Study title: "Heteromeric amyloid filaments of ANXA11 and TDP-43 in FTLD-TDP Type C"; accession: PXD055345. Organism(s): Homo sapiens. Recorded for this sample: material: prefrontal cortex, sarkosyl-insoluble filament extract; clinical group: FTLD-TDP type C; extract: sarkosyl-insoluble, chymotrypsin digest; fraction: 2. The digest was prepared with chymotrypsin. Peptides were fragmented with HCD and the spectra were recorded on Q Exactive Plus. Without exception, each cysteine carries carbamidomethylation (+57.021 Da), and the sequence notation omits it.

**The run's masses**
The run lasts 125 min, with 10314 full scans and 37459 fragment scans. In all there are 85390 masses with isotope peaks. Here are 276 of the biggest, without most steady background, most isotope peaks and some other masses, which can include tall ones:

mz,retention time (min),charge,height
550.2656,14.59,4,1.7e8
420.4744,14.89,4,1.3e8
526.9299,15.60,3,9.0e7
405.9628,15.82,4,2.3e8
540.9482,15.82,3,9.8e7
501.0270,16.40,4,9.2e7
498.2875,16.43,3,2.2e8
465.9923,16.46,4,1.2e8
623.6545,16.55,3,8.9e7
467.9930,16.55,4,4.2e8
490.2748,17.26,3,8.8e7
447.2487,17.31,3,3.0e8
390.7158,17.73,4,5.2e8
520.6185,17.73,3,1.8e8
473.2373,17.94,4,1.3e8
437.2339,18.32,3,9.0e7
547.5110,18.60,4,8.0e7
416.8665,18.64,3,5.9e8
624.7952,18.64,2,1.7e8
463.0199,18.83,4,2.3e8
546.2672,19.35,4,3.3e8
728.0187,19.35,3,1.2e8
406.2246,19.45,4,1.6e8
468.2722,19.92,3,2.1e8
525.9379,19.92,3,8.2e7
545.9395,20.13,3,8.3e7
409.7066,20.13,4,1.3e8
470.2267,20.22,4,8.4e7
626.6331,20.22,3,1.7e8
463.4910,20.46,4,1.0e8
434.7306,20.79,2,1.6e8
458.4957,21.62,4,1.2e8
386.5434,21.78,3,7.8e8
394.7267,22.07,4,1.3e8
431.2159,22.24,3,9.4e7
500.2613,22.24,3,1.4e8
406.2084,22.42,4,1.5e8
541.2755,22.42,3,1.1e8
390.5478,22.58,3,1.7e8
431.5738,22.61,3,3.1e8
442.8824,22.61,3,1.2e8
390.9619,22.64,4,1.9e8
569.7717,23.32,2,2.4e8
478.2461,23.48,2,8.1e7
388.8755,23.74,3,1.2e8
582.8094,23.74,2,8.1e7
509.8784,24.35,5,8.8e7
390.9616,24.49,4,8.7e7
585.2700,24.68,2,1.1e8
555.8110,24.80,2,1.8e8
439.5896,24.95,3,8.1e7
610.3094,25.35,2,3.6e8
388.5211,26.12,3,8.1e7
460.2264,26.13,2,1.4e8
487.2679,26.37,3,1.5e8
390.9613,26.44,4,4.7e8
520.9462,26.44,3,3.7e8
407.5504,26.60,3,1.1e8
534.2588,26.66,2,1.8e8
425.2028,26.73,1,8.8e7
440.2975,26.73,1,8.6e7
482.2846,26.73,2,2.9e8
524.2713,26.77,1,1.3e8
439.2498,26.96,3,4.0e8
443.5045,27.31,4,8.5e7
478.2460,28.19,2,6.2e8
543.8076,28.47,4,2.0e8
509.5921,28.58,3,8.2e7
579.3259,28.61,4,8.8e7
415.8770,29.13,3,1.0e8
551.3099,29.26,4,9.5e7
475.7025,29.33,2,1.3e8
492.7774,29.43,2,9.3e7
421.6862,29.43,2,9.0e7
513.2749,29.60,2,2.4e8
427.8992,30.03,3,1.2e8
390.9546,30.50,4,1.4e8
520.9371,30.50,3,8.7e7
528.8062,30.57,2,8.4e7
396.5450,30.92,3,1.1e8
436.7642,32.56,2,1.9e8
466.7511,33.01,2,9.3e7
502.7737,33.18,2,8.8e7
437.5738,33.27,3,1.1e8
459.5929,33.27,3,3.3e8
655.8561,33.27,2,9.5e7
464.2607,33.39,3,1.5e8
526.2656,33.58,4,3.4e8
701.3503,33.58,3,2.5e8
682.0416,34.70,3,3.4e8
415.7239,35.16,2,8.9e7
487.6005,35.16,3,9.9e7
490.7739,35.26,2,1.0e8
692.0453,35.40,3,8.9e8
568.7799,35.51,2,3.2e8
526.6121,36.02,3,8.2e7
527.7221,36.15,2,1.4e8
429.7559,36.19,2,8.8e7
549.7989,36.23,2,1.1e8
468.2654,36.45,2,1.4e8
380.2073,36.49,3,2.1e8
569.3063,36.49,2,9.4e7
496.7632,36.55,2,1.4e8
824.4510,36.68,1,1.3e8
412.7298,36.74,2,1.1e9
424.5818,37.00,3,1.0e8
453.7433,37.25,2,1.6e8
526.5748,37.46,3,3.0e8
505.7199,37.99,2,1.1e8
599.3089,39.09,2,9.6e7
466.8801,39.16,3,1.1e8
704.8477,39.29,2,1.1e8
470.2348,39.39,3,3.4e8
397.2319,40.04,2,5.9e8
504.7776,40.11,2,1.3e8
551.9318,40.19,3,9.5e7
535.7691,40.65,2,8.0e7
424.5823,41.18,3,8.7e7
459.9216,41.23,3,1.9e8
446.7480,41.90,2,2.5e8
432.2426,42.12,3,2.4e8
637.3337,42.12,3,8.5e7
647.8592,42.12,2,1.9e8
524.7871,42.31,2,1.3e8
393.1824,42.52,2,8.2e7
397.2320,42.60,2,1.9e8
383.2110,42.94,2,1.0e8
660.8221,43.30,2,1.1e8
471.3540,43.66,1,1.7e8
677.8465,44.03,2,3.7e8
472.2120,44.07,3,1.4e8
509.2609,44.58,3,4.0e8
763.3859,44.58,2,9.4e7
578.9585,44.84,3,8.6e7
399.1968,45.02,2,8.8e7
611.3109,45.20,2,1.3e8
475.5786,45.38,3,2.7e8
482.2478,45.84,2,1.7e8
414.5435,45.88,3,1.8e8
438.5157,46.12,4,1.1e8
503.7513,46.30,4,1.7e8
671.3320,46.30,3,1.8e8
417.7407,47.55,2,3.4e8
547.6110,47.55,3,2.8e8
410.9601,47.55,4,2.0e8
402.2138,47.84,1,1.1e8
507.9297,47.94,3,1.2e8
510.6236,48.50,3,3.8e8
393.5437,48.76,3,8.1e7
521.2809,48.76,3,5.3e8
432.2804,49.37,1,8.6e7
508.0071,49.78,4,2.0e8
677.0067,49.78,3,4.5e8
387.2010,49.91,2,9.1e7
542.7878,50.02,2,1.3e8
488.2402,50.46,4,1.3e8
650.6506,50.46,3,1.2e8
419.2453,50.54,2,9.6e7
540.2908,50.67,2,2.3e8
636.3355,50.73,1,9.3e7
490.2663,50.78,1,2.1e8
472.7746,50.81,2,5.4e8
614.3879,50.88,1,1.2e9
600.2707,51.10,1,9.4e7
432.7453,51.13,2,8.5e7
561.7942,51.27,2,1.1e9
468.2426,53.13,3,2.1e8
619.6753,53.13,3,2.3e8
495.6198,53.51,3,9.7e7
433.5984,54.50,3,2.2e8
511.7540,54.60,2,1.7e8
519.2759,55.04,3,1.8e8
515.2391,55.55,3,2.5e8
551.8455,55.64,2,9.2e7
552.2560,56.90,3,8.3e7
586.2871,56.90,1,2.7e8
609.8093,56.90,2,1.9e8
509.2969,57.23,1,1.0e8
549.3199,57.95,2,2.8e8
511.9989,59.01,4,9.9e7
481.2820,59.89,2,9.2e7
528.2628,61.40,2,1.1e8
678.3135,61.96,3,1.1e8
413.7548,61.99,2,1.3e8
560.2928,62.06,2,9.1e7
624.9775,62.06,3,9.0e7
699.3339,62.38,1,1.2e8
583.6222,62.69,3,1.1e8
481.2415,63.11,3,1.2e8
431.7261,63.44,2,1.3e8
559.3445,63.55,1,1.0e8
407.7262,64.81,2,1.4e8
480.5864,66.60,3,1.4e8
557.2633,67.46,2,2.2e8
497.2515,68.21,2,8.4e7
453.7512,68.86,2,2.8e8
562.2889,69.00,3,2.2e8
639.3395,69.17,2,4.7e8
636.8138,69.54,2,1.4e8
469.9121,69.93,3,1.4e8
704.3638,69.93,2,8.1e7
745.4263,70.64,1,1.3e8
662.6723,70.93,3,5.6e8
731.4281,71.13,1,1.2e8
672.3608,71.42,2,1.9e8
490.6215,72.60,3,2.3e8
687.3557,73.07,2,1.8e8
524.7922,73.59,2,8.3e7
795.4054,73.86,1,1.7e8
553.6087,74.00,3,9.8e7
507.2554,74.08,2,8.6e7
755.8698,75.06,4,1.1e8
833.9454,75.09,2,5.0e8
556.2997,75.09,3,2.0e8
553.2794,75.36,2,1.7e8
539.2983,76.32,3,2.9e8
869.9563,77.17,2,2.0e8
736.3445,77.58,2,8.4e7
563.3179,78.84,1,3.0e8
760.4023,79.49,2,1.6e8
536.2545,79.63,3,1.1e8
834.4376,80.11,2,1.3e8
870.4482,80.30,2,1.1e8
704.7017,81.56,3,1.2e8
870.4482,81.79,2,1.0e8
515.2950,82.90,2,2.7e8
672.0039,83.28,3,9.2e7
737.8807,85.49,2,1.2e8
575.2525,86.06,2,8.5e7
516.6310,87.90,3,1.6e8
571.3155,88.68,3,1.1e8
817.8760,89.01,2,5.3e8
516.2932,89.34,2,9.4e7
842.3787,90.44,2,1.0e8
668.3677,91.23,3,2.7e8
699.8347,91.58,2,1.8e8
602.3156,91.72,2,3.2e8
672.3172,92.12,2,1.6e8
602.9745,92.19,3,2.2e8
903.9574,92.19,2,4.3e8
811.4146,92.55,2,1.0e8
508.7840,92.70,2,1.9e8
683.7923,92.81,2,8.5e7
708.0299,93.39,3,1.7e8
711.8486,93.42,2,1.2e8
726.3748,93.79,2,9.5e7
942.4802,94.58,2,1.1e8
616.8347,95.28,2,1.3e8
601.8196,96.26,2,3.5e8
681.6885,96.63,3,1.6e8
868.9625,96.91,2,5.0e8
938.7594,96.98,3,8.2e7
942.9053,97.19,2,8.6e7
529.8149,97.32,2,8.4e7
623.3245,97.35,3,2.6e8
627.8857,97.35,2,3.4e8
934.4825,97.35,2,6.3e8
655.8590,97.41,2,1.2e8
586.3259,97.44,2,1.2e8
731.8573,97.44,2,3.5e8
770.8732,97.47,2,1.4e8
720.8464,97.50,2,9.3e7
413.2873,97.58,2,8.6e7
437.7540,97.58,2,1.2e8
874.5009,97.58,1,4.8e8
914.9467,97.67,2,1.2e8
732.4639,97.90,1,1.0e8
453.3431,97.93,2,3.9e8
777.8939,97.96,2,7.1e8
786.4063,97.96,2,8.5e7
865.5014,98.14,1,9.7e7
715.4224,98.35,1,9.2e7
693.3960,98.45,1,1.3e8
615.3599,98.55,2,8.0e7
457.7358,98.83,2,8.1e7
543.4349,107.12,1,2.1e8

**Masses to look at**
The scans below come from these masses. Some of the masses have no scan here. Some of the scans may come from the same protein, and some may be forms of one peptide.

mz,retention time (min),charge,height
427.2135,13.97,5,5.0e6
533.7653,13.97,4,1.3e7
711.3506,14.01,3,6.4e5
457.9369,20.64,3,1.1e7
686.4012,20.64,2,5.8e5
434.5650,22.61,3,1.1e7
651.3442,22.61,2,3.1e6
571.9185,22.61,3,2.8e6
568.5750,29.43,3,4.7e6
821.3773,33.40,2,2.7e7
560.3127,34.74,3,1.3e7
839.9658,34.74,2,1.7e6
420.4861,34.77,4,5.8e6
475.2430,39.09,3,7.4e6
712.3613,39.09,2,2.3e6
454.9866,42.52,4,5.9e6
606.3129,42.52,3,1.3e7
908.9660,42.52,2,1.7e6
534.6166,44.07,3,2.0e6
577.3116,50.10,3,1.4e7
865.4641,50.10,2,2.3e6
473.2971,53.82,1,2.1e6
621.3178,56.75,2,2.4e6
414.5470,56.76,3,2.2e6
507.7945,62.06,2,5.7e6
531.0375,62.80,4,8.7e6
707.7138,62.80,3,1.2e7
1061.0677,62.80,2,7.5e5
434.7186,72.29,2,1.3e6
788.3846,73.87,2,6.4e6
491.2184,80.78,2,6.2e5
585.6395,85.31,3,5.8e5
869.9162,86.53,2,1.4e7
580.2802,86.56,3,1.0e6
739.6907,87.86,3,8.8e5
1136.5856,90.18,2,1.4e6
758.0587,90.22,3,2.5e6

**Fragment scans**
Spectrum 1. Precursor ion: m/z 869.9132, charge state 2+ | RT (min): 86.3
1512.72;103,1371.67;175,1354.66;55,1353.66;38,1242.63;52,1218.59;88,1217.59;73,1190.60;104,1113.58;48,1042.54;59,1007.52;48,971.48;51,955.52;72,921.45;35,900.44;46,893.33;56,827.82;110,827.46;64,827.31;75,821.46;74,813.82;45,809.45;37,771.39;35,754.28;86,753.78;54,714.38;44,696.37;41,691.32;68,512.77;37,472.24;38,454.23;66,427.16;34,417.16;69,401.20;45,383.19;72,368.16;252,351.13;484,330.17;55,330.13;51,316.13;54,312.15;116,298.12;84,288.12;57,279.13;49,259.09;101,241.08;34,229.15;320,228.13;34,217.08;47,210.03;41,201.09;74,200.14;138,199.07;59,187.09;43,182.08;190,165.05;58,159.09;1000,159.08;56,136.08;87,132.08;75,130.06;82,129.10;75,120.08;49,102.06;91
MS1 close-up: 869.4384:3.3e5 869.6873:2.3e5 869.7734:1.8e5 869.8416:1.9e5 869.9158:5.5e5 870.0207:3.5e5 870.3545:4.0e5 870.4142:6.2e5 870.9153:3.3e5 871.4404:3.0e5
Top hit: ESLAAKNLQSAEEWY (0.99)
Protein: Alpha-internexin (INA, Q16352)
Peak annotations: a1 102.06, imm Y 136.08, internal SA 159.08, imm W 159.09, y1 182.08, b2-H2O 199.07, internal AK 200.14, internal AE 201.09, b2 217.08, internal NL 228.13, internal EE-H2O 241.08, internal EE 259.09, internal SAE 288.12, internal EW-H2O 298.12, b3-H2O 312.15, internal EW 316.13, internal AEE 330.13, b3 330.17, y2 368.16, b4-H2O 383.19, b4 401.20, internal SAEE 417.16, b5-H2O 454.23, b5 472.24, b10-H2O^2 512.77, b7-H2O 696.37, b7 714.38, b8-H2O 809.45, b8 827.46, b9 955.52, b11 1113.58, b12 1242.63, b13-H2O 1353.66, b13-H2O 13C 1354.66, b13 1371.67

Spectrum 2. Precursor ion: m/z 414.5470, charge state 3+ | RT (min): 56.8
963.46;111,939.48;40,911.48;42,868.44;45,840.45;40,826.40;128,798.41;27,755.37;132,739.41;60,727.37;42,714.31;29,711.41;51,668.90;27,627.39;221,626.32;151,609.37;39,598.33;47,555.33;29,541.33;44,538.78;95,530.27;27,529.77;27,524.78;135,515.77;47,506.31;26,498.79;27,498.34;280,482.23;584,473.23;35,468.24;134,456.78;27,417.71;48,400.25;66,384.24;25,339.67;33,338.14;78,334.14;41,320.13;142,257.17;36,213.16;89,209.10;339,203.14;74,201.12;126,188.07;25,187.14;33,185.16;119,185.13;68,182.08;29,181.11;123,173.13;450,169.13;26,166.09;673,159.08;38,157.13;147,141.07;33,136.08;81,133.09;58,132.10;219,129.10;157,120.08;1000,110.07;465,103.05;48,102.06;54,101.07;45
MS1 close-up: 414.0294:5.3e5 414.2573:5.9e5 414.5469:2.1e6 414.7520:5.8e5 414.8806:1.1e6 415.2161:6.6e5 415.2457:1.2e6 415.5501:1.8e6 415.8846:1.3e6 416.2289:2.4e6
Top hit: HAEPSRVGELF (0.99)
Protein: Alpha-internexin (INA, Q16352)
Peak annotations: imm E 102.06, imm H 110.07, imm F 120.08, y1 166.09, a2 181.11, b2 209.10, b3-H2O 320.13, b3 338.14, b6^2 339.67, b8^2 417.71, b9-H2O^2 473.23, b9^2 482.23, b10-H2O^2 529.77, b10-NH3^2 530.27, b10^2 538.78, internal PSRVGE 626.32, b9 963.46

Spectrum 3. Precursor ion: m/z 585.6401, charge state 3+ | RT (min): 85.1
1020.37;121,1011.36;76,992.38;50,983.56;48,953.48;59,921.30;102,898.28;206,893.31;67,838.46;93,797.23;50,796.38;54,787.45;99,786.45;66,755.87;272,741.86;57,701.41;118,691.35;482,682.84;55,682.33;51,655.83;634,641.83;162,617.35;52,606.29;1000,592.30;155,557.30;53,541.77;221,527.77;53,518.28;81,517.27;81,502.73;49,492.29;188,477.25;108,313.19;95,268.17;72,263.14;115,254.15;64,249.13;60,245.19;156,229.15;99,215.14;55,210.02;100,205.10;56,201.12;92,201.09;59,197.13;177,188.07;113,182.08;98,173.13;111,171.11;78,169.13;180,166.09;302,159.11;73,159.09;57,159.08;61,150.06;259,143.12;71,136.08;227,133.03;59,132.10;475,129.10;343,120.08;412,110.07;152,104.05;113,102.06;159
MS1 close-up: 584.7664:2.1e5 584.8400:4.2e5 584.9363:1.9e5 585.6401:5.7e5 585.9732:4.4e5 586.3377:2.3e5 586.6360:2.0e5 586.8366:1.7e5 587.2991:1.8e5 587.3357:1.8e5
Top hit: AFVRQVHDEEVAELL (0.99)
Protein: Alpha-internexin (INA, Q16352)
Peak annotations: imm E 102.06, imm H 110.07, imm F 120.08, y1 132.10, internal VA-CO 143.12, internal VA 171.11, internal AE 201.09, y2 245.19, b8^2 477.25, b9^2 541.77, b10^2 606.29, b11^2 655.83, b12-NH3^2 682.84, b12^2 691.35, b6 701.41, b13^2 755.87

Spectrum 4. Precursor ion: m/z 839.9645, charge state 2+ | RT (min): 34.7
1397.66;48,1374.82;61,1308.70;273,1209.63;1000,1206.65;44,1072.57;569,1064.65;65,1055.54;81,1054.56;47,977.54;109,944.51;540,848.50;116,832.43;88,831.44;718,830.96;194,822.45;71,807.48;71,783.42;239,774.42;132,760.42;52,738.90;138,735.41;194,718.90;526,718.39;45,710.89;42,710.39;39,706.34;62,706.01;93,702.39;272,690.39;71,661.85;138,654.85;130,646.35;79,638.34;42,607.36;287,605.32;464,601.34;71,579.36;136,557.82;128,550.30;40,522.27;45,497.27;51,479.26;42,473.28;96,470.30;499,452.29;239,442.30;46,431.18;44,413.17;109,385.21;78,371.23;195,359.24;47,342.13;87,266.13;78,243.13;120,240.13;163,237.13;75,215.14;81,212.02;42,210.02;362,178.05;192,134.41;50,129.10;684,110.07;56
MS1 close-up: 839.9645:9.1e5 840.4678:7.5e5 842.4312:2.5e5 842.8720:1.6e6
Top hit: IEKVHQLETQNRAL (0.99)
Protein: Alpha-internexin (INA, Q16352)
Peak annotations: imm H 110.07, a2 215.14, internal VH 237.13, b2 243.13, internal HQ 266.13, y3 359.24, b3 371.23, a4 442.30, b4-H2O 452.29, b4 470.30, y4 473.28, a5 579.36, y5 601.34, y10^2 605.32, b5 607.36, y11^2 654.85, y6 702.39, y12-NH3^2 710.39, y12-NH3^2 13C 710.89, b6-NH3 718.39, y12^2 718.90, b6 735.41, b12^2 738.90, b13^2 774.42, y13^2 783.42, precursor-H2O^2 830.96, b7 848.50, y8 944.51, b8 977.54, y9-H2O 1054.56, y9-NH3 1055.54, y9 1072.57, b10 1206.65, y10 1209.63, y11 1308.70

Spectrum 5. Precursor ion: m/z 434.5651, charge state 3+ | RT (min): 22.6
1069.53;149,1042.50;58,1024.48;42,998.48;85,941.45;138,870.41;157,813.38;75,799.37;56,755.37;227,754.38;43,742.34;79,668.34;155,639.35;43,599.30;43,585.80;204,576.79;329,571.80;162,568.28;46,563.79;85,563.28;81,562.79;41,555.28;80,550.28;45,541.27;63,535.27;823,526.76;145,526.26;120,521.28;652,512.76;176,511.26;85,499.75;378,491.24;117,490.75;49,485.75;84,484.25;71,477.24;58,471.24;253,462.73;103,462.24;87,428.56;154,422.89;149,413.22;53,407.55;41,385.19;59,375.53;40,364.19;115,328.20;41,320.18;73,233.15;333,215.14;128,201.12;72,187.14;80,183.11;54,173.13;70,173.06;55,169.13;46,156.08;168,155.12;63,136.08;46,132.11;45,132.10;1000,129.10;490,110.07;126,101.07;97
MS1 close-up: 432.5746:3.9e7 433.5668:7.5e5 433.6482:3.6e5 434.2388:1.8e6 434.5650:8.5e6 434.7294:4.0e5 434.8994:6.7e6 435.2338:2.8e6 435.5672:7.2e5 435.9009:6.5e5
Top hit: KAQQRDVDGATL (0.99)
Protein: Alpha-internexin (INA, Q16352)
Peak annotations: imm Q 101.07, y1 132.10, internal DG 173.06, b2-NH3 183.11, y2-H2O 215.14, y2 233.15, b3 328.20, b6^2 364.19, internal QQR 413.22, precursor-H2O^3 428.56, b8-H2O^2 462.24, b8-NH3^2 462.73, b8^2 471.24, b9-H2O^2 490.75, b9-NH3^2 491.24, b9^2 499.75, b10-H2O^2 526.26, b10-NH3^2 526.76, b10^2 535.27, b11-H2O^2 576.79, b11^2 585.80, b10 1069.53

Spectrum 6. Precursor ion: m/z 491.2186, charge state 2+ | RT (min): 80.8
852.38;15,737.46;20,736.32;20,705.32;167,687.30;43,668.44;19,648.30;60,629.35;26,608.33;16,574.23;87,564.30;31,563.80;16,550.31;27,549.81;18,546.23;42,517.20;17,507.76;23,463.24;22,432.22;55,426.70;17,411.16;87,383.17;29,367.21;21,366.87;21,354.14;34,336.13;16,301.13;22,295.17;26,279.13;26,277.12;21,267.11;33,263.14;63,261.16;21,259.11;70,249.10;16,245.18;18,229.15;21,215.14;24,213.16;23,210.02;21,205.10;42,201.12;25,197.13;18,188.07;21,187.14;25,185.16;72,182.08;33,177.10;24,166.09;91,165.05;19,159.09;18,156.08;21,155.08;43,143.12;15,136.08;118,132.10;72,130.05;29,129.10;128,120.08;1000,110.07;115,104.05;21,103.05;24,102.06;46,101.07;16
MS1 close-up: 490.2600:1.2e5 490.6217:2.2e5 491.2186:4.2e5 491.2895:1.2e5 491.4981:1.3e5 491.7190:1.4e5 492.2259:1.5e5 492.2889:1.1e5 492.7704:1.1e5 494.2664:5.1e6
Top hit: [Acetyl]-SFGSEHYL (0.95)
Protein: Alpha-internexin (INA, Q16352)
Peak annotations: a1 102.06, imm H 110.07, imm F 120.08, b1 130.05, y1 132.10, imm Y 136.08, internal FG-CO 177.10, internal FG 205.10, internal EH-H2O 249.10, b2-H2O 259.11, internal EH 267.11, b2 277.12, y2 295.17, internal HY 301.13, internal SEH-H2O 336.13, internal SEH 354.14, internal GSEH 411.16, y7^2 426.70, y3 432.22, y5 648.30, y6-H2O 687.30, y6 705.32, y7 852.38

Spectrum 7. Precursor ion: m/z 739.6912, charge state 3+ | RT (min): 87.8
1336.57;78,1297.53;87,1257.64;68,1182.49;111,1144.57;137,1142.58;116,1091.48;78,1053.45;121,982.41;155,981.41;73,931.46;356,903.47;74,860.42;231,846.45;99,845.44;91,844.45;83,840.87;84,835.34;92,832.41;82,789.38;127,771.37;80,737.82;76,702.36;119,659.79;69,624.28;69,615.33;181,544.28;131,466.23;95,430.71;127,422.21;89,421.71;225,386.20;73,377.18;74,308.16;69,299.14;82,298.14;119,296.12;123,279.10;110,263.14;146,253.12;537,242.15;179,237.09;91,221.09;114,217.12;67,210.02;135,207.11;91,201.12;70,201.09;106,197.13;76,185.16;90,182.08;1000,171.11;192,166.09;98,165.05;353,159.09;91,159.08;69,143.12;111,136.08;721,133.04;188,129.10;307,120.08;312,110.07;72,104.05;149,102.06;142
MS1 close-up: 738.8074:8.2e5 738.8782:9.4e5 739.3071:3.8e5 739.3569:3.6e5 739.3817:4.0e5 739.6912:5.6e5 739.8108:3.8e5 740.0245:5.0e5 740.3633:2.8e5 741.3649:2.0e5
Top hit: SRSNVASSAACSSASSLGLGLAY via the M+1 peak (0.99)
Protein: Alpha-internexin (INA, Q16352)
Peak annotations: imm C(cam) 133.04, imm Y 136.08, internal VA-CO 143.12, internal AS 159.08, internal VA 171.11, y1 182.08, internal SL 201.12, internal GLA 242.15, y2 253.12, b6^2 308.16, b8-H2O^2 386.20, b9-H2O^2 421.71, b9-NH3^2 422.21, b9^2 430.71, b10^2 466.23, b5 544.28, b6 615.33, b13-H2O^2 624.28, b14-H2O^2 659.79, b7 702.36, b8-H2O 771.37, b8 789.38, b18^2 840.87, b9 860.42, a10 903.47, b10 931.46, b11 1091.48, b14 1336.57

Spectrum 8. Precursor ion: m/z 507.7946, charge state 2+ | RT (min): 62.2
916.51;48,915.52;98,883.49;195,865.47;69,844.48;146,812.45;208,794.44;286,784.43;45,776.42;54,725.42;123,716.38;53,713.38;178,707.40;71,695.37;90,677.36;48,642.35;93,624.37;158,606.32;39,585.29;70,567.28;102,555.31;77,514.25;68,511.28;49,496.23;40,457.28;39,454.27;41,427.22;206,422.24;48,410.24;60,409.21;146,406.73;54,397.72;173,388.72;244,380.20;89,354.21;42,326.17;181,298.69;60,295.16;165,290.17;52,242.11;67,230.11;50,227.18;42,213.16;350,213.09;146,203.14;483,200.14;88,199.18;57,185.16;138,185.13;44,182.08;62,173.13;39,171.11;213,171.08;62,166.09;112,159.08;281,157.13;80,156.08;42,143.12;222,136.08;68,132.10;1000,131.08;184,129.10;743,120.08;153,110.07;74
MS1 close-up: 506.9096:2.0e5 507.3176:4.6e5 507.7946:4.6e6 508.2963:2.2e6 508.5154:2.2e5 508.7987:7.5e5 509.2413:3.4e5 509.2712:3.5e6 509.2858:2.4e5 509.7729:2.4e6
Top hit: VAKPDLTSAL (0.99)
Protein: Alpha-internexin (INA, Q16352)
Peak annotations: internal SA-CO 131.08, y1 132.10, a2 143.12, internal SA 159.08, b2 171.11, y2-H2O 185.13, internal AK 200.14, y2 203.14, internal PD 213.09, y3 290.17, internal PDL 326.17, b7-H2O^2 354.21, b8-H2O^2 397.72, b8^2 406.73, internal PDLT 427.22, internal KPDL 454.27, b5 511.28, internal PDLTS 514.25, internal PDLTSA 585.29, b6 624.37, b7-H2O 707.40, y7 716.38, b7 725.42, b8-H2O 794.44, b8 812.45, y8 844.48, b9-H2O 865.47, b9 883.49, y9 915.52

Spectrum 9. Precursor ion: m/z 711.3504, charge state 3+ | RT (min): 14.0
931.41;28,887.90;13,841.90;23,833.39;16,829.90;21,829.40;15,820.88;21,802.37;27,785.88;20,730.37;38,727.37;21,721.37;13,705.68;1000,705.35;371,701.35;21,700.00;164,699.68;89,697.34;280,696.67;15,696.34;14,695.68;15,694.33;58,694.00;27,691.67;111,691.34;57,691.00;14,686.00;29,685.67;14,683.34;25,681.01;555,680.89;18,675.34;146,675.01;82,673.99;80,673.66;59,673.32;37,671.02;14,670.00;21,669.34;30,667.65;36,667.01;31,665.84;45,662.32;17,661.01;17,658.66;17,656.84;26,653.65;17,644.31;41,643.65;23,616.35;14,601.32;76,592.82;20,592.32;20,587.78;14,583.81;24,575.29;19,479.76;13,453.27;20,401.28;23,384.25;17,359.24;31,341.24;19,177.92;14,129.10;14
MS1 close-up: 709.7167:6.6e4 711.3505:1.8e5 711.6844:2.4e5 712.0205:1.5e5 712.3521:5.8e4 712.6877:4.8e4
Top hit: RARCEEESRGREGAERAL (0.90)
Protein: Alpha-internexin (INA, Q16352)
Peak annotations: y3 359.24, b3 384.25, y9^2 479.76, b9^2 587.78, y11-H2O^2 592.32, y11-NH3^2 592.82, y11^2 601.32, y6 616.35, y12-H2O^2 656.84, y12^2 665.84, b5 673.32, b11^2 694.33, precursor-H2O^3 705.35, precursor-NH3^3 705.68, y13-H2O^2 721.37, y7-H2O 727.37, y13^2 730.37, y14-H2O^2 785.88, b6 802.37, b7 931.41

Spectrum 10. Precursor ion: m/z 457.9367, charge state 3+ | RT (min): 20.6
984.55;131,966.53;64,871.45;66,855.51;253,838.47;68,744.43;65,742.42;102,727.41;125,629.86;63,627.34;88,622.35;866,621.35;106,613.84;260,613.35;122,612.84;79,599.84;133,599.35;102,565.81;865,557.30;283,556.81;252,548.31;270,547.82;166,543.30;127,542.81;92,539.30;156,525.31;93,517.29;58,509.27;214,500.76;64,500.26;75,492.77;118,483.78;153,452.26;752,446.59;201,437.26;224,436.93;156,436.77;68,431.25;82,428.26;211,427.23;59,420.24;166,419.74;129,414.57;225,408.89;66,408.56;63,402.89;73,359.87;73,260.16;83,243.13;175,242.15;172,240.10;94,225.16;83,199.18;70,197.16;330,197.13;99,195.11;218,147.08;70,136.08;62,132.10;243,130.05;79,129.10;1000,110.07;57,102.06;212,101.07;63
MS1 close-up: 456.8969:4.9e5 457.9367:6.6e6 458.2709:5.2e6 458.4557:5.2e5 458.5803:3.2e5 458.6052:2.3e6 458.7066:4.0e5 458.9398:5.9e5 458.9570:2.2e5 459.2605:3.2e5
Top hit: KIIRTNEKEQL (0.98)
Protein: Alpha-internexin (INA, Q16352)
Peak annotations: imm Q 101.07, imm E 102.06, y1 132.10, b2-NH3 225.16, y2-H2O 242.15, y2-NH3 243.13, y2 260.16, b7-NH3^2 419.74, b7^2 428.26, precursor-NH3^3 452.26, y8-NH3^2 500.76, y8^2 509.27, y4 517.29, b9-H2O^2 547.82, b9-NH3^2 548.31, y9-NH3^2 557.30, y9^2 565.81, y10-H2O^2 613.35, y10-NH3^2 613.84, y10^2 622.35, b7 855.51

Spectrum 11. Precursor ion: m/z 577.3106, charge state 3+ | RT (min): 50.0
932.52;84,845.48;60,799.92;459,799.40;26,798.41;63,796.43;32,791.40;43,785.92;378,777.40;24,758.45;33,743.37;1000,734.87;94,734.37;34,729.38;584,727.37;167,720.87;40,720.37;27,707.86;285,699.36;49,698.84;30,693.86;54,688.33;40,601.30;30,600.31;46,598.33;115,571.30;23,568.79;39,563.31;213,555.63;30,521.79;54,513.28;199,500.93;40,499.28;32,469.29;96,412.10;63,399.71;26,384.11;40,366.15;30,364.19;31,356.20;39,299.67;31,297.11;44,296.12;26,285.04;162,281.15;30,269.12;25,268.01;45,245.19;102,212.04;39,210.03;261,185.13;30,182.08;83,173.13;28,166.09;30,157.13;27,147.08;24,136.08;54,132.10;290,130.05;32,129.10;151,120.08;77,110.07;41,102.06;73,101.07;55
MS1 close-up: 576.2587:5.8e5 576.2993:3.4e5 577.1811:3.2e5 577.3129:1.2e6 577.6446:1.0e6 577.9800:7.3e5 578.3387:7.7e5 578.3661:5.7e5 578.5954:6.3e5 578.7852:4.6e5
Top hit: RAQLEEASSARSQALL (0.99)
Protein: Alpha-internexin (INA, Q16352)
Peak annotations: imm Q 101.07, imm E 102.06, y1 132.10, internal AL-CO 157.13, internal AL 185.13, y2 245.19, b5^2 299.67, b3 356.20, b6^2 364.19, b7^2 399.71, b4 469.29, b5 598.33, b11^2 600.31, b13-H2O^2 698.84, b13^2 707.86, b6 727.37, b14-H2O^2 734.37, b14-NH3^2 734.87, b14^2 743.37, y7 758.45, b15-NH3^2 791.40, b7 798.41, b15^2 799.92, y8 845.48, y9 932.52

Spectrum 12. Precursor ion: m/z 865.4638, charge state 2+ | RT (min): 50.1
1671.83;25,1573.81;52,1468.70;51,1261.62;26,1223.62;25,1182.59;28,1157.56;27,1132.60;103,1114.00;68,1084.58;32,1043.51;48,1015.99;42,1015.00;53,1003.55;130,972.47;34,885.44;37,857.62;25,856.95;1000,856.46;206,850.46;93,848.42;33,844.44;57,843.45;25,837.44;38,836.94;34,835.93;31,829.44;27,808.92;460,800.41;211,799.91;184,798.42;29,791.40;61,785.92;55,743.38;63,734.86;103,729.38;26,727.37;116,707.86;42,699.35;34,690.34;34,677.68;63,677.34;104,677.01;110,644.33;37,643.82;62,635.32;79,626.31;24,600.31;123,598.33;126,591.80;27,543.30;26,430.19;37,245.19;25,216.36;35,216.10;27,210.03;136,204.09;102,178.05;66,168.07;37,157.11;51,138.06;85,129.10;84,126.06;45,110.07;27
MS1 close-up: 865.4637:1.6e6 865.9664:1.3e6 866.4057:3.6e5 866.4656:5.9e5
Same neutral mass as scan 11, at another charge and at about the same time. Shared peaks include scan 11's b5, b6, b7, b11^2, b13^2, b14^2, b15^2 and y2.
Top hit: RAQLEEASSARSQALL (0.99)
Protein: Alpha-internexin (INA, Q16352)
Peak annotations: internal SQ 216.10, y2 245.19, b11-NH3^2 591.80, b5 598.33, b11^2 600.31, b12-NH3^2 635.32, b12^2 643.82, b13-NH3^2 699.35, b13^2 707.86, b6 727.37, b14-NH3^2 734.86, b14^2 743.38, b15-NH3^2 791.40, b7 798.42, b15^2 799.91, b15^2 13C 800.41, precursor-H2O^2 856.46, precursor-NH3^2 856.95, b8 885.44, b9 972.47, y10 1003.55, b10 1043.51, y11 1132.60, b11-NH3 1182.59, y12 1261.62, b14-NH3 1468.70, y15 1573.81

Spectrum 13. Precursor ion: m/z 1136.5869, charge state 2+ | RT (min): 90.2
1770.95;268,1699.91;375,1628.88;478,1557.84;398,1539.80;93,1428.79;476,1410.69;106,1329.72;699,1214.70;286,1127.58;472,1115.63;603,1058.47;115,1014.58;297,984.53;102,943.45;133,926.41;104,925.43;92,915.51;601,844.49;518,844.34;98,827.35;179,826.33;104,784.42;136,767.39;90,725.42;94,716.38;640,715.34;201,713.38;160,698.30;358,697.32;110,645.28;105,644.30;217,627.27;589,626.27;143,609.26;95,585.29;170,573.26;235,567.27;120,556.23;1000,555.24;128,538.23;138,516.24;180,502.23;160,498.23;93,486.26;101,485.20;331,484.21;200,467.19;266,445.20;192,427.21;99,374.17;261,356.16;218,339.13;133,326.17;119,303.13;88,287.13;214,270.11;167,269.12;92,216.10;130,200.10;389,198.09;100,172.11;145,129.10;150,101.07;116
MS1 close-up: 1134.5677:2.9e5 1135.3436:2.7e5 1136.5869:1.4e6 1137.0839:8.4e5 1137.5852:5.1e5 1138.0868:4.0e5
Top hit: QASSQAAAEVDVTVAKPDLTSAL (0.99)
Protein: Alpha-internexin (INA, Q16352)
Peak annotations: a1 101.07, a2 172.11, internal SQ-H2O 198.09, b2 200.10, internal SQ 216.10, b3-H2O 269.12, b3-NH3 270.11, b3 287.13, internal SSQ 303.13, internal PDL 326.17, b4-H2O 356.16, b4 374.17, b5-H2O 484.21, b5-NH3 485.20, b5 502.23, b6-NH3 556.23, b6 573.26, internal PDLTSA 585.29, b7-NH3 627.27, b7 644.30, b8-H2O 697.32, b8-NH3 698.30, b8 715.34, y7 716.38, b9-NH3 827.35, y9 915.51, b10-H2O 925.43, b10-NH3 926.41, b10 943.45, y10 1014.58, b11 1058.47, y11 1115.63, precursor-H2O^2 1127.58, y12 1214.70, y13 1329.72, b15-H2O 1410.69, y14 1428.79, y15 1557.84, y16 1628.88, y17 1699.91, y18 1770.95

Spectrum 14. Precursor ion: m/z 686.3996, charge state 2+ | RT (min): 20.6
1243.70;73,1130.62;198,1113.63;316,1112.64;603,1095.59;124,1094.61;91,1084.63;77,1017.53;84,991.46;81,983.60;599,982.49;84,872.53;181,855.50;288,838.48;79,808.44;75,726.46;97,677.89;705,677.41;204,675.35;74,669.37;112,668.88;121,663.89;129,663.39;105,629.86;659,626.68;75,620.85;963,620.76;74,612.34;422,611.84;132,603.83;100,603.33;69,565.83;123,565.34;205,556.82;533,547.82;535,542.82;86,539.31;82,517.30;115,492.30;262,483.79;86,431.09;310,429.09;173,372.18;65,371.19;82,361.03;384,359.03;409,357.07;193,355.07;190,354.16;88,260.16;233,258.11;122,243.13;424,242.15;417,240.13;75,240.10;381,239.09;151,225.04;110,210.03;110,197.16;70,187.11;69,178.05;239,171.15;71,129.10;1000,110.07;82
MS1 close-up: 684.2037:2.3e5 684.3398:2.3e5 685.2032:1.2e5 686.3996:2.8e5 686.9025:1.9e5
Same neutral mass as scan 10, at another charge and at about the same time. Shared peaks include that scan's b7, y2 and y4.
Top hit: KIIRTNEKEQL (0.99)
Protein: Alpha-internexin (INA, Q16352)
Peak annotations: internal EQ-H2O 240.10, y2-H2O 242.15, y2-NH3 243.13, internal EQ 258.11, y2 260.16, y3-H2O 371.19, y3-NH3 372.18, b8-NH3^2 483.79, b8^2 492.30, y4 517.30, b9-H2O^2 547.82, b9^2 556.82, b10-H2O^2 611.84, b10-NH3^2 612.34, b10^2 620.85, precursor-NH3^2 677.89, b6 726.46, b7-NH3 838.48, b7 855.50, b8 983.60, y8 1017.53, b9 1112.64, y9 1130.62, y10 1243.70

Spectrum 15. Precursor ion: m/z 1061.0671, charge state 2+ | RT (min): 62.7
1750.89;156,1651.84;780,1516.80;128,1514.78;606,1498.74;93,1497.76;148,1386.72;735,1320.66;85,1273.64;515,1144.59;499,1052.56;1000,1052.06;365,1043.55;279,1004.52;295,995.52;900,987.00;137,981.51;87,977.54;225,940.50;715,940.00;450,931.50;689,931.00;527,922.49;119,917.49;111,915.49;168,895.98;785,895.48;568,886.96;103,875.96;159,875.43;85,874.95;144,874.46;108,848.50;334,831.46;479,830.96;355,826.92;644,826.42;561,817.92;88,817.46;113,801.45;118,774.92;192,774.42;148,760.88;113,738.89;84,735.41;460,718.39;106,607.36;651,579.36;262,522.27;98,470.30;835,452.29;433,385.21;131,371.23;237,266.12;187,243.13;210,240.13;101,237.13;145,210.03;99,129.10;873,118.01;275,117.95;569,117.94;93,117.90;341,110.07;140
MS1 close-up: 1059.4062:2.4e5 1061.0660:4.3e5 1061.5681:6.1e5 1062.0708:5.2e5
Compared with scan 4, this peptide measures about 442.21 Da heavier. Shared peaks include that scan's b3, b4, b5, b6, b7, b8, b12^2 and b13^2. Moved by the same mass: that scan's y3 to 801.45 (y7 here), y4 to 915.49 (y8 here), y5 to 1043.55 (y9 here), y6 to 1144.59 (y10 here), y8 to 1386.72 (y12 here).
Top hit: IEKVHQLETQNRALEAEL (0.99)
Protein: Alpha-internexin (INA, Q16352)
Peak annotations: imm H 110.07, internal VH 237.13, b2 243.13, internal HQ 266.12, b3 371.23, internal ALEA 385.21, b4-H2O 452.29, b4 470.30, a5 579.36, b5 607.36, b6-NH3 718.39, b6 735.41, b12^2 738.89, b13^2 774.42, b13^2 13C 774.92, y7 801.45, y14^2 826.42, y14^2 13C 826.92, b14^2 830.96, b14^2 13C 831.46, b7 848.50, y15^2 875.96, b15-NH3^2 886.96, b15^2 895.48, b15^2 13C 895.98, y8 915.49, b16-NH3^2 922.49, b16^2 931.00, y16-NH3^2 931.50, y16^2 940.00, y16^2 13C 940.50, b8 977.54, b17-NH3^2 987.00, b17^2 995.52, y17^2 1004.52, y9 1043.55, precursor-H2O^2 1052.06, precursor-NH3^2 1052.56, y10 1144.59, y11 1273.64, y12 1386.72, y13-NH3 1497.76, y13 1514.78, y14 1651.84, y15 1750.89

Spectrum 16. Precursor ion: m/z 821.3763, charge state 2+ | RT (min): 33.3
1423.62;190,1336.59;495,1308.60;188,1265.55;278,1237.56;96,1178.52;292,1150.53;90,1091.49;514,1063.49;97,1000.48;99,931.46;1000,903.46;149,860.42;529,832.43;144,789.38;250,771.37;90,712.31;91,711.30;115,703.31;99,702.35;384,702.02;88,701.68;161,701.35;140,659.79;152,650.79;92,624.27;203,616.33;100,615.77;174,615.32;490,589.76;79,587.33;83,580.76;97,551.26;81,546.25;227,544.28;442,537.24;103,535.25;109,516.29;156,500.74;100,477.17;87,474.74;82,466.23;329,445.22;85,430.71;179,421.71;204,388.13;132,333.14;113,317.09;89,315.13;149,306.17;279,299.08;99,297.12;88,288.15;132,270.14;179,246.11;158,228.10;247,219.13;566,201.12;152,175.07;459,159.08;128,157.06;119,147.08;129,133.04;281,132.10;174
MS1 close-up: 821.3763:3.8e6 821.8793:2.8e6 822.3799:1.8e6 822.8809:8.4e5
Top hit: SRSNVASSAACSSASSL (0.99)
Protein: Alpha-internexin (INA, Q16352)
Peak annotations: y1 132.10, imm C(cam) 133.04, internal SS-CO 147.08, internal SS-H2O 157.06, internal AS 159.08, internal SS 175.07, y2-H2O 201.12, y2 219.13, internal ASS-H2O 228.10, internal ASS 246.11, y3-H2O 288.15, y3 306.17, internal SSAS 333.14, b9-H2O^2 421.71, b9^2 430.71, b4 445.22, b10^2 466.23, a5 516.29, b11-H2O^2 537.24, b5 544.28, y6 551.26, b12-H2O^2 580.76, a6 587.33, b12^2 589.76, b6 615.32, b13-H2O^2 624.27, b14-H2O^2 659.79, b7 702.35, b15-H2O^2 703.31, y7 711.30, b15^2 712.31, b8-H2O 771.37, b8 789.38, a9 832.43, b9 860.42, a10 903.46, b10 931.46, a11 1063.49, b11 1091.49, a12 1150.53, b12 1178.52, a13 1237.56, b13 1265.55, a14 1308.60, b14 1336.59, b15 1423.62

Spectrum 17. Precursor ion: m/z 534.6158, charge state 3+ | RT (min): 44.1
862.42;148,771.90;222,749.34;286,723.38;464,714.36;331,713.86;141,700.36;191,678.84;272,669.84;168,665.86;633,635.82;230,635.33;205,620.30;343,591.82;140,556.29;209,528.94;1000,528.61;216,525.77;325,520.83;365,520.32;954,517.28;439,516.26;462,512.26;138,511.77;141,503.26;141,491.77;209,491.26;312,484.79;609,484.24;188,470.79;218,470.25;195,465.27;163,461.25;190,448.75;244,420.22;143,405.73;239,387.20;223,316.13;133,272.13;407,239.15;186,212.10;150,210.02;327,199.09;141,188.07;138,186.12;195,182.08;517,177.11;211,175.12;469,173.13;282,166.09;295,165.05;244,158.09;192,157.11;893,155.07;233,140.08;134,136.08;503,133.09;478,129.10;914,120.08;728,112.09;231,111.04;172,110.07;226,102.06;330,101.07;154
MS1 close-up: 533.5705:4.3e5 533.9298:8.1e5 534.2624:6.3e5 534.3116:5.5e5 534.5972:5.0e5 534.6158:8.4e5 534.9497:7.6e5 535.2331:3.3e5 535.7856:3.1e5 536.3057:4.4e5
Top hit: RDLRAQLEEASSAR (0.99)
Protein: Alpha-internexin (INA, Q16352)
Peak annotations: imm Q 101.07, imm E 102.06, imm R-NH3 112.09, y1-H2O 157.11, y1-NH3 158.09, y1 175.12, b2 272.13, y4 420.22, y5 491.26, b8^2 491.77, precursor-H2O^3 528.61, precursor-NH3^3 528.94, b9^2 556.29, b10^2 591.82, y6 620.30, b11^2 635.33, y12^2 665.86, b12-H2O^2 669.84, b12^2 678.84, b13^2 714.36, y7 749.34, y8 862.42

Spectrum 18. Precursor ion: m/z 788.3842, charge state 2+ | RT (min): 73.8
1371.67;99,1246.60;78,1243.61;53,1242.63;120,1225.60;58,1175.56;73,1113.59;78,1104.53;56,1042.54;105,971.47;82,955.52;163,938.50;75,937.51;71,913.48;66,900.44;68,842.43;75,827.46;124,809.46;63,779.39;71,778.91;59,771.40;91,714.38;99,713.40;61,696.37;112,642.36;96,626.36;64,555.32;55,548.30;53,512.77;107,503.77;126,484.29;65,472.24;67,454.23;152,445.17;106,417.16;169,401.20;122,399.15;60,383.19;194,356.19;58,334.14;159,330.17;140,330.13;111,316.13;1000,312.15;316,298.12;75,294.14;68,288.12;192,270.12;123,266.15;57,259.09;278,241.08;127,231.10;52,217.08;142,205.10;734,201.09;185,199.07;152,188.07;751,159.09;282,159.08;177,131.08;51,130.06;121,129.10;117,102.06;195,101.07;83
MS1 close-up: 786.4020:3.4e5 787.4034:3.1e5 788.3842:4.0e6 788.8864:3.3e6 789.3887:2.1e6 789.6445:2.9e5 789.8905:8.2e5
Against scan 1, the neutral mass is about 163.06 Da lighter. Shared peaks include scan 1's b4, b5, b7, b8, b9, b11, b12 and b13. Moved by the same mass: scan 1's y2 to 205.10 (y1 here).
Top hit: ESLAAKNLQSAEEW (0.99)
Protein: Alpha-internexin (INA, Q16352)
Peak annotations: imm Q 101.07, a1 102.06, internal SA-CO 131.08, internal SA 159.08, imm W 159.09, b2-H2O 199.07, internal AE 201.09, y1 205.10, b2 217.08, internal EE-CO 231.10, internal EE-H2O 241.08, internal EE 259.09, internal SAE 288.12, b3-H2O 312.15, y2-H2O 316.13, internal AEE 330.13, b3 330.17, y2 334.14, internal NLQ 356.19, b4-H2O 383.19, b4 401.20, internal SAEE 417.16, y3-H2O 445.17, b5-H2O 454.23, b5 472.24, internal KNLQ 484.29, b10-H2O^2 512.77, b11-H2O^2 548.30, b7-H2O 696.37, b7 714.38, b8-H2O 809.46, b8 827.46, b9-H2O 937.51, b9-NH3 938.50, b9 955.52, y9 1104.53, b11 1113.59, y10 1175.56, b12-NH3 1225.60, b12 1242.63, y11 1246.60, b13 1371.67

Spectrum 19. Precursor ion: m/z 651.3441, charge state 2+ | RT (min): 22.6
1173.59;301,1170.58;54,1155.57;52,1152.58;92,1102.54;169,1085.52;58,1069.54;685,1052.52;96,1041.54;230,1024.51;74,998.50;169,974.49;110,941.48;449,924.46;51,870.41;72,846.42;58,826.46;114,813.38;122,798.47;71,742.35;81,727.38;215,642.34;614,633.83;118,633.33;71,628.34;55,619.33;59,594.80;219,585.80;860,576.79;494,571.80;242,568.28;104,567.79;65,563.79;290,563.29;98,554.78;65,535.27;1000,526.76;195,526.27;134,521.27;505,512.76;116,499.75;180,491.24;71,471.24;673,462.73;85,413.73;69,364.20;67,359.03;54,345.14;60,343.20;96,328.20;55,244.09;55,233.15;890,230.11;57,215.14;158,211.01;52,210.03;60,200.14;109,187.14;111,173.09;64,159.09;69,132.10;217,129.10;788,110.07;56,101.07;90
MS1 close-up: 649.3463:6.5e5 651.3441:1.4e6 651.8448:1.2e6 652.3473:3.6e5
The same neutral mass as scan 5, in a different charge state and at about the same time. The peaks in common include that scan's b6^2, b8^2, b9^2, b10, b10^2, b11^2, y1 and y2.
Top hit: KAQQRDVDGATL (0.99)
Protein: Alpha-internexin (INA, Q16352)
Peak annotations: imm Q 101.07, y1 132.10, internal AT 173.09, b2 200.14, y2-H2O 215.14, internal GAT 230.11, y2 233.15, internal DGA 244.09, b3 328.20, y4-H2O 343.20, internal DGAT 345.14, b6^2 364.20, b7^2 413.73, b8-NH3^2 462.73, b8^2 471.24, b9-NH3^2 491.24, b9^2 499.75, b10-H2O^2 526.27, b10-NH3^2 526.76, b10^2 535.27, b11-H2O^2 576.79, b11^2 585.80, precursor-H2O^2 642.34, b6 727.38, b7 826.46, b8-NH3 924.46, b8 941.48, y9 974.49, b9 998.50, a10 1041.54, b10-NH3 1052.52, b10 1069.54, y10-NH3 1085.52, y10 1102.54, b11-H2O 1152.58, y11-H2O 1155.57, b11 1170.58, y11 1173.59

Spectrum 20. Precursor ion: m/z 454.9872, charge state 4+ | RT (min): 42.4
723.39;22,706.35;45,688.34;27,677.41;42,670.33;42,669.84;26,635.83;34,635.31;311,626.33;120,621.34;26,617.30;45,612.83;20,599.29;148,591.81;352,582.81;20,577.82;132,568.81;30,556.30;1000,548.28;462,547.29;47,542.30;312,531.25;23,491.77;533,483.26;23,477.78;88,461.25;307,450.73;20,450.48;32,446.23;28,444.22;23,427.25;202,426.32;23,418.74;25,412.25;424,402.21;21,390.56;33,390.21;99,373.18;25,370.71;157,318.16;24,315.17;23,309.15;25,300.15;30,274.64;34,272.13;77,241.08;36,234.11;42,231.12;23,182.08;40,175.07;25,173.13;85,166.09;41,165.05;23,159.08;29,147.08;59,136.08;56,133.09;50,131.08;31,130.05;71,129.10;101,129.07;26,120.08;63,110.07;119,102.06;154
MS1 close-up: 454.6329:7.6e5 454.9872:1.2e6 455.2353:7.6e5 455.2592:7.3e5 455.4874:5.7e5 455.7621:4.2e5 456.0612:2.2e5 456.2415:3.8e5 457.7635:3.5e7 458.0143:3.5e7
Against scan 17, the neutral mass is about 215.09 Da heavier. Recurring here: scan 17's b2, b8^2, b9^2 and b10^2. Moved by the same mass: scan 17's y1 to 390.21 (y3 here), y4 to 635.31 (y6 here), y5 to 706.35 (y7 here).
Top hit: RDLRAQLEEASSARSQ (0.99)
Protein: Alpha-internexin (INA, Q16352)
Peak annotations: imm E 102.06, y1-H2O 129.07, y1-NH3 130.05, internal AS-CO 131.08, y1 147.08, internal AS 159.08, internal SS 175.07, y4^2 231.12, y2 234.11, b2 272.13, y5^2 274.64, y6-H2O^2 309.15, y6^2 318.16, b6^2 370.71, y3-NH3 373.18, y3 390.21, internal SSAR 402.21, b7-NH3^2 418.74, b7^2 427.25, y4-NH3 444.22, precursor-H2O^4 450.48, precursor-NH3^4 450.73, y4 461.25, b8-NH3^2 483.26, b8^2 491.77, y5-NH3 531.25, b9-H2O^2 547.29, y5 548.28, b9^2 556.30, b10-H2O^2 582.81, b10^2 591.81, y6-H2O 617.30, b11-H2O^2 626.33, y6 635.31, b12-H2O^2 669.84, b12-NH3^2 670.33, y7-H2O 688.34, y7 706.35, b6-NH3 723.39

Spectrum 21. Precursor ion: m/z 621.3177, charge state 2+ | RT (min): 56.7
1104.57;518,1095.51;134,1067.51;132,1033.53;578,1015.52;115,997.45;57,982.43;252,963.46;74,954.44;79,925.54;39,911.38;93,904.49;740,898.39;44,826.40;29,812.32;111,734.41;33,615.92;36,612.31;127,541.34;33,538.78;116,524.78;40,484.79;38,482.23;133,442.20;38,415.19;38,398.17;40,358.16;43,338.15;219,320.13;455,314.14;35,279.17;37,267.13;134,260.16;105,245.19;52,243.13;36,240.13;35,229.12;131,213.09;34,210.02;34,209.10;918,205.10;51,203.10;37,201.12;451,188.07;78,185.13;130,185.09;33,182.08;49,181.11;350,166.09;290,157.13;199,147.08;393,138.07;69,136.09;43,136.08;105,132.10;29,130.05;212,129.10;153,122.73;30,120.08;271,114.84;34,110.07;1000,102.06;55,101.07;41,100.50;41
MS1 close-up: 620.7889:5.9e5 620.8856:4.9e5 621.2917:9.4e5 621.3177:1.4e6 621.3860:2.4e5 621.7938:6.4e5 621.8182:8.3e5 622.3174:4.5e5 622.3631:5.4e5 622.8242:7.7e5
The same neutral mass as scan 2, at another charge and at about the same time. Recurring here: scan 2's b2, b3, b9, b9^2, b10^2 and y1.
Top hit: HAEPSRVGELF (0.99)
Protein: Alpha-internexin (INA, Q16352)
Peak annotations: imm E 102.06, imm H 110.07, imm F 120.08, y1 166.09, a2 181.11, internal PS 185.09, b2 209.10, internal EL 243.13, y2 279.17, b3-H2O 320.13, b3 338.15, b9^2 482.23, b10^2 538.78, precursor-H2O^2 612.31, y8 904.49, b9 963.46, y9-H2O 1015.52, y9 1033.53, y10 1104.57

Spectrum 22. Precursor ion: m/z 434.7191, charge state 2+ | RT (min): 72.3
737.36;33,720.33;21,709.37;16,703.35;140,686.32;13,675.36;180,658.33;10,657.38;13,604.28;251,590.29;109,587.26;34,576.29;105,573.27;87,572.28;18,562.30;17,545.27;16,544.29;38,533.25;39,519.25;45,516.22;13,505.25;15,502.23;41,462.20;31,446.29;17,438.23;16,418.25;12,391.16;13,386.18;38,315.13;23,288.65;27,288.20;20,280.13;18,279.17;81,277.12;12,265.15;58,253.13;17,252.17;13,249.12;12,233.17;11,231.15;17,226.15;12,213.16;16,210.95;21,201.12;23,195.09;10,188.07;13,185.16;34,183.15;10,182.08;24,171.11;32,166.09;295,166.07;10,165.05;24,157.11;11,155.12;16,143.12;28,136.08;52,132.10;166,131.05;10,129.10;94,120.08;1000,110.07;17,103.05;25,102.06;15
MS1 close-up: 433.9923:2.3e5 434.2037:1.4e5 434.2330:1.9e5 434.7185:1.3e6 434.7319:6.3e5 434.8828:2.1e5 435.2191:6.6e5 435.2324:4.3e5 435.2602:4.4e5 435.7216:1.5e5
Top hit: NDRFAVF (0.95)
Protein: Alpha-internexin (INA, Q16352)
Peak annotations: imm F 120.08, internal AV-CO 143.12, y1 166.09, internal AV 171.11, y2 265.15, b3 386.18, a4 505.25, b4-NH3 516.22, b4 533.25, a5 576.29, b5-NH3 587.26, b5 604.28, a6 675.36, b6-NH3 686.32, b6 703.35, y6-NH3 737.36

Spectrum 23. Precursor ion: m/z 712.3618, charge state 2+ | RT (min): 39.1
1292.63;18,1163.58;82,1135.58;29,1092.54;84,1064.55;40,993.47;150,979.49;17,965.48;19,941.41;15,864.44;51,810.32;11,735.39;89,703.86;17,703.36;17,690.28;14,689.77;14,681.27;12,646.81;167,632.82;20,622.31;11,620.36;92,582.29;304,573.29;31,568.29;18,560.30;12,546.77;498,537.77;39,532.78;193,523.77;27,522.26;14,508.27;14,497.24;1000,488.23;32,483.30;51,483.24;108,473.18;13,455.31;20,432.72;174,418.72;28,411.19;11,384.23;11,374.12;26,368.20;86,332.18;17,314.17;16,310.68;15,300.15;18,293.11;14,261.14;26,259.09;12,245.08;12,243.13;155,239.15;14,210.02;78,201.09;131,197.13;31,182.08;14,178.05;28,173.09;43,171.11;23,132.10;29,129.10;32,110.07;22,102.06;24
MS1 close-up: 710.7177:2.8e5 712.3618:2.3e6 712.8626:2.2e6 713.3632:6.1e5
Top hit: VRQVHDEEVAEL (0.99)
Protein: Alpha-internexin (INA, Q16352)
Peak annotations: imm E 102.06, imm H 110.07, y1 132.10, internal VA 171.11, internal AE-CO 173.09, internal AE 201.09, b2-NH3 239.15, y2-H2O 243.13, internal DE 245.08, internal EE 259.09, y2 261.14, internal EVA 300.15, y3-H2O 314.17, y3 332.18, b6^2 368.20, internal DEE 374.12, b3 384.23, b7^2 432.72, a4 455.31, internal DEEV 473.18, b4 483.30, b8-H2O^2 488.23, b8^2 497.24, b9-H2O^2 537.77, b9^2 546.77, y5 560.30, b10-H2O^2 573.29, b10^2 582.29, b5 620.36, b11^2 646.81, precursor-H2O^2 703.36, precursor-H2O^2 13C 703.86, b6 735.39, b7 864.44, y8 941.41, a8 965.48, b8 993.47, a9 1064.55, b9 1092.54, a10 1135.58, b10 1163.58, b11 1292.63

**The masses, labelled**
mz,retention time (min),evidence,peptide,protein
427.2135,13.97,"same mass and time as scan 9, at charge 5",RARCEEESRGREGAERAL,INA
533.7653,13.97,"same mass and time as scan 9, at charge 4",RARCEEESRGREGAERAL,INA
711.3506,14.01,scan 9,RARCEEESRGREGAERAL,INA
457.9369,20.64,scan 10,KIIRTNEKEQL,INA
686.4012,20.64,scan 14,KIIRTNEKEQL,INA
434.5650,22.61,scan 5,KAQQRDVDGATL,INA
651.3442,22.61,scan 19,KAQQRDVDGATL,INA
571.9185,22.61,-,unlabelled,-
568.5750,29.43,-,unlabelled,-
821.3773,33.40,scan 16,SRSNVASSAACSSASSL,INA
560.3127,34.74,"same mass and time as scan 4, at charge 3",IEKVHQLETQNRAL,INA
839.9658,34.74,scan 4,IEKVHQLETQNRAL,INA
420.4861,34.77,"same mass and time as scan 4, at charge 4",IEKVHQLETQNRAL,INA
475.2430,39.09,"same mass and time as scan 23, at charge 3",VRQVHDEEVAEL,INA
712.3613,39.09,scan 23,VRQVHDEEVAEL,INA
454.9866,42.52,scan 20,RDLRAQLEEASSARSQ,INA
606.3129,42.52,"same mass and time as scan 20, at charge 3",RDLRAQLEEASSARSQ,INA
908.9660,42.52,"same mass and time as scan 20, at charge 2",RDLRAQLEEASSARSQ,INA
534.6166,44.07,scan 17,RDLRAQLEEASSAR,INA
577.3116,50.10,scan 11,RAQLEEASSARSQALL,INA
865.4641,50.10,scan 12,RAQLEEASSARSQALL,INA
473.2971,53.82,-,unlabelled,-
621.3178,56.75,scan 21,HAEPSRVGELF,INA
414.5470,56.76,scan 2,HAEPSRVGELF,INA
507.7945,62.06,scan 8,VAKPDLTSAL,INA
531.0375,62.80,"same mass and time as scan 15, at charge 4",IEKVHQLETQNRALEAEL,INA
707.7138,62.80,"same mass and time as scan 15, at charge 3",IEKVHQLETQNRALEAEL,INA
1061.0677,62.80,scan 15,IEKVHQLETQNRALEAEL,INA
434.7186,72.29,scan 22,NDRFAVF,INA
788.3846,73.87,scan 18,ESLAAKNLQSAEEW,INA
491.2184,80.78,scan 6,[Acetyl]-SFGSEHYL,INA
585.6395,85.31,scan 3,AFVRQVHDEEVAELL,INA
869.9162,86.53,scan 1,ESLAAKNLQSAEEWY,INA
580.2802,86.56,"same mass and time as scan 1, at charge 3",ESLAAKNLQSAEEWY,INA
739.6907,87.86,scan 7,SRSNVASSAACSSASSLGLGLAY via the M+1 peak,INA
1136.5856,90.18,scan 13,QASSQAAAEVDVTVAKPDLTSAL,INA
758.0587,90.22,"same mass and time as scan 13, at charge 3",QASSQAAAEVDVTVAKPDLTSAL,INA

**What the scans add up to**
- Scans 1, 2, 3, 4, 5, 6, 7, 8, 9, 10, 11, 12, 13, 14, 15, 16, 17, 18, 19, 20, 21, 22 and 23: 19 peptides of Alpha-internexin (INA, Q16352). These scans cover residues 2-9, 44-66, 88-98, 102-126, 133-143, 148-166, 179-208, 225-239, 243-265 and 273-287 of its 499 residues.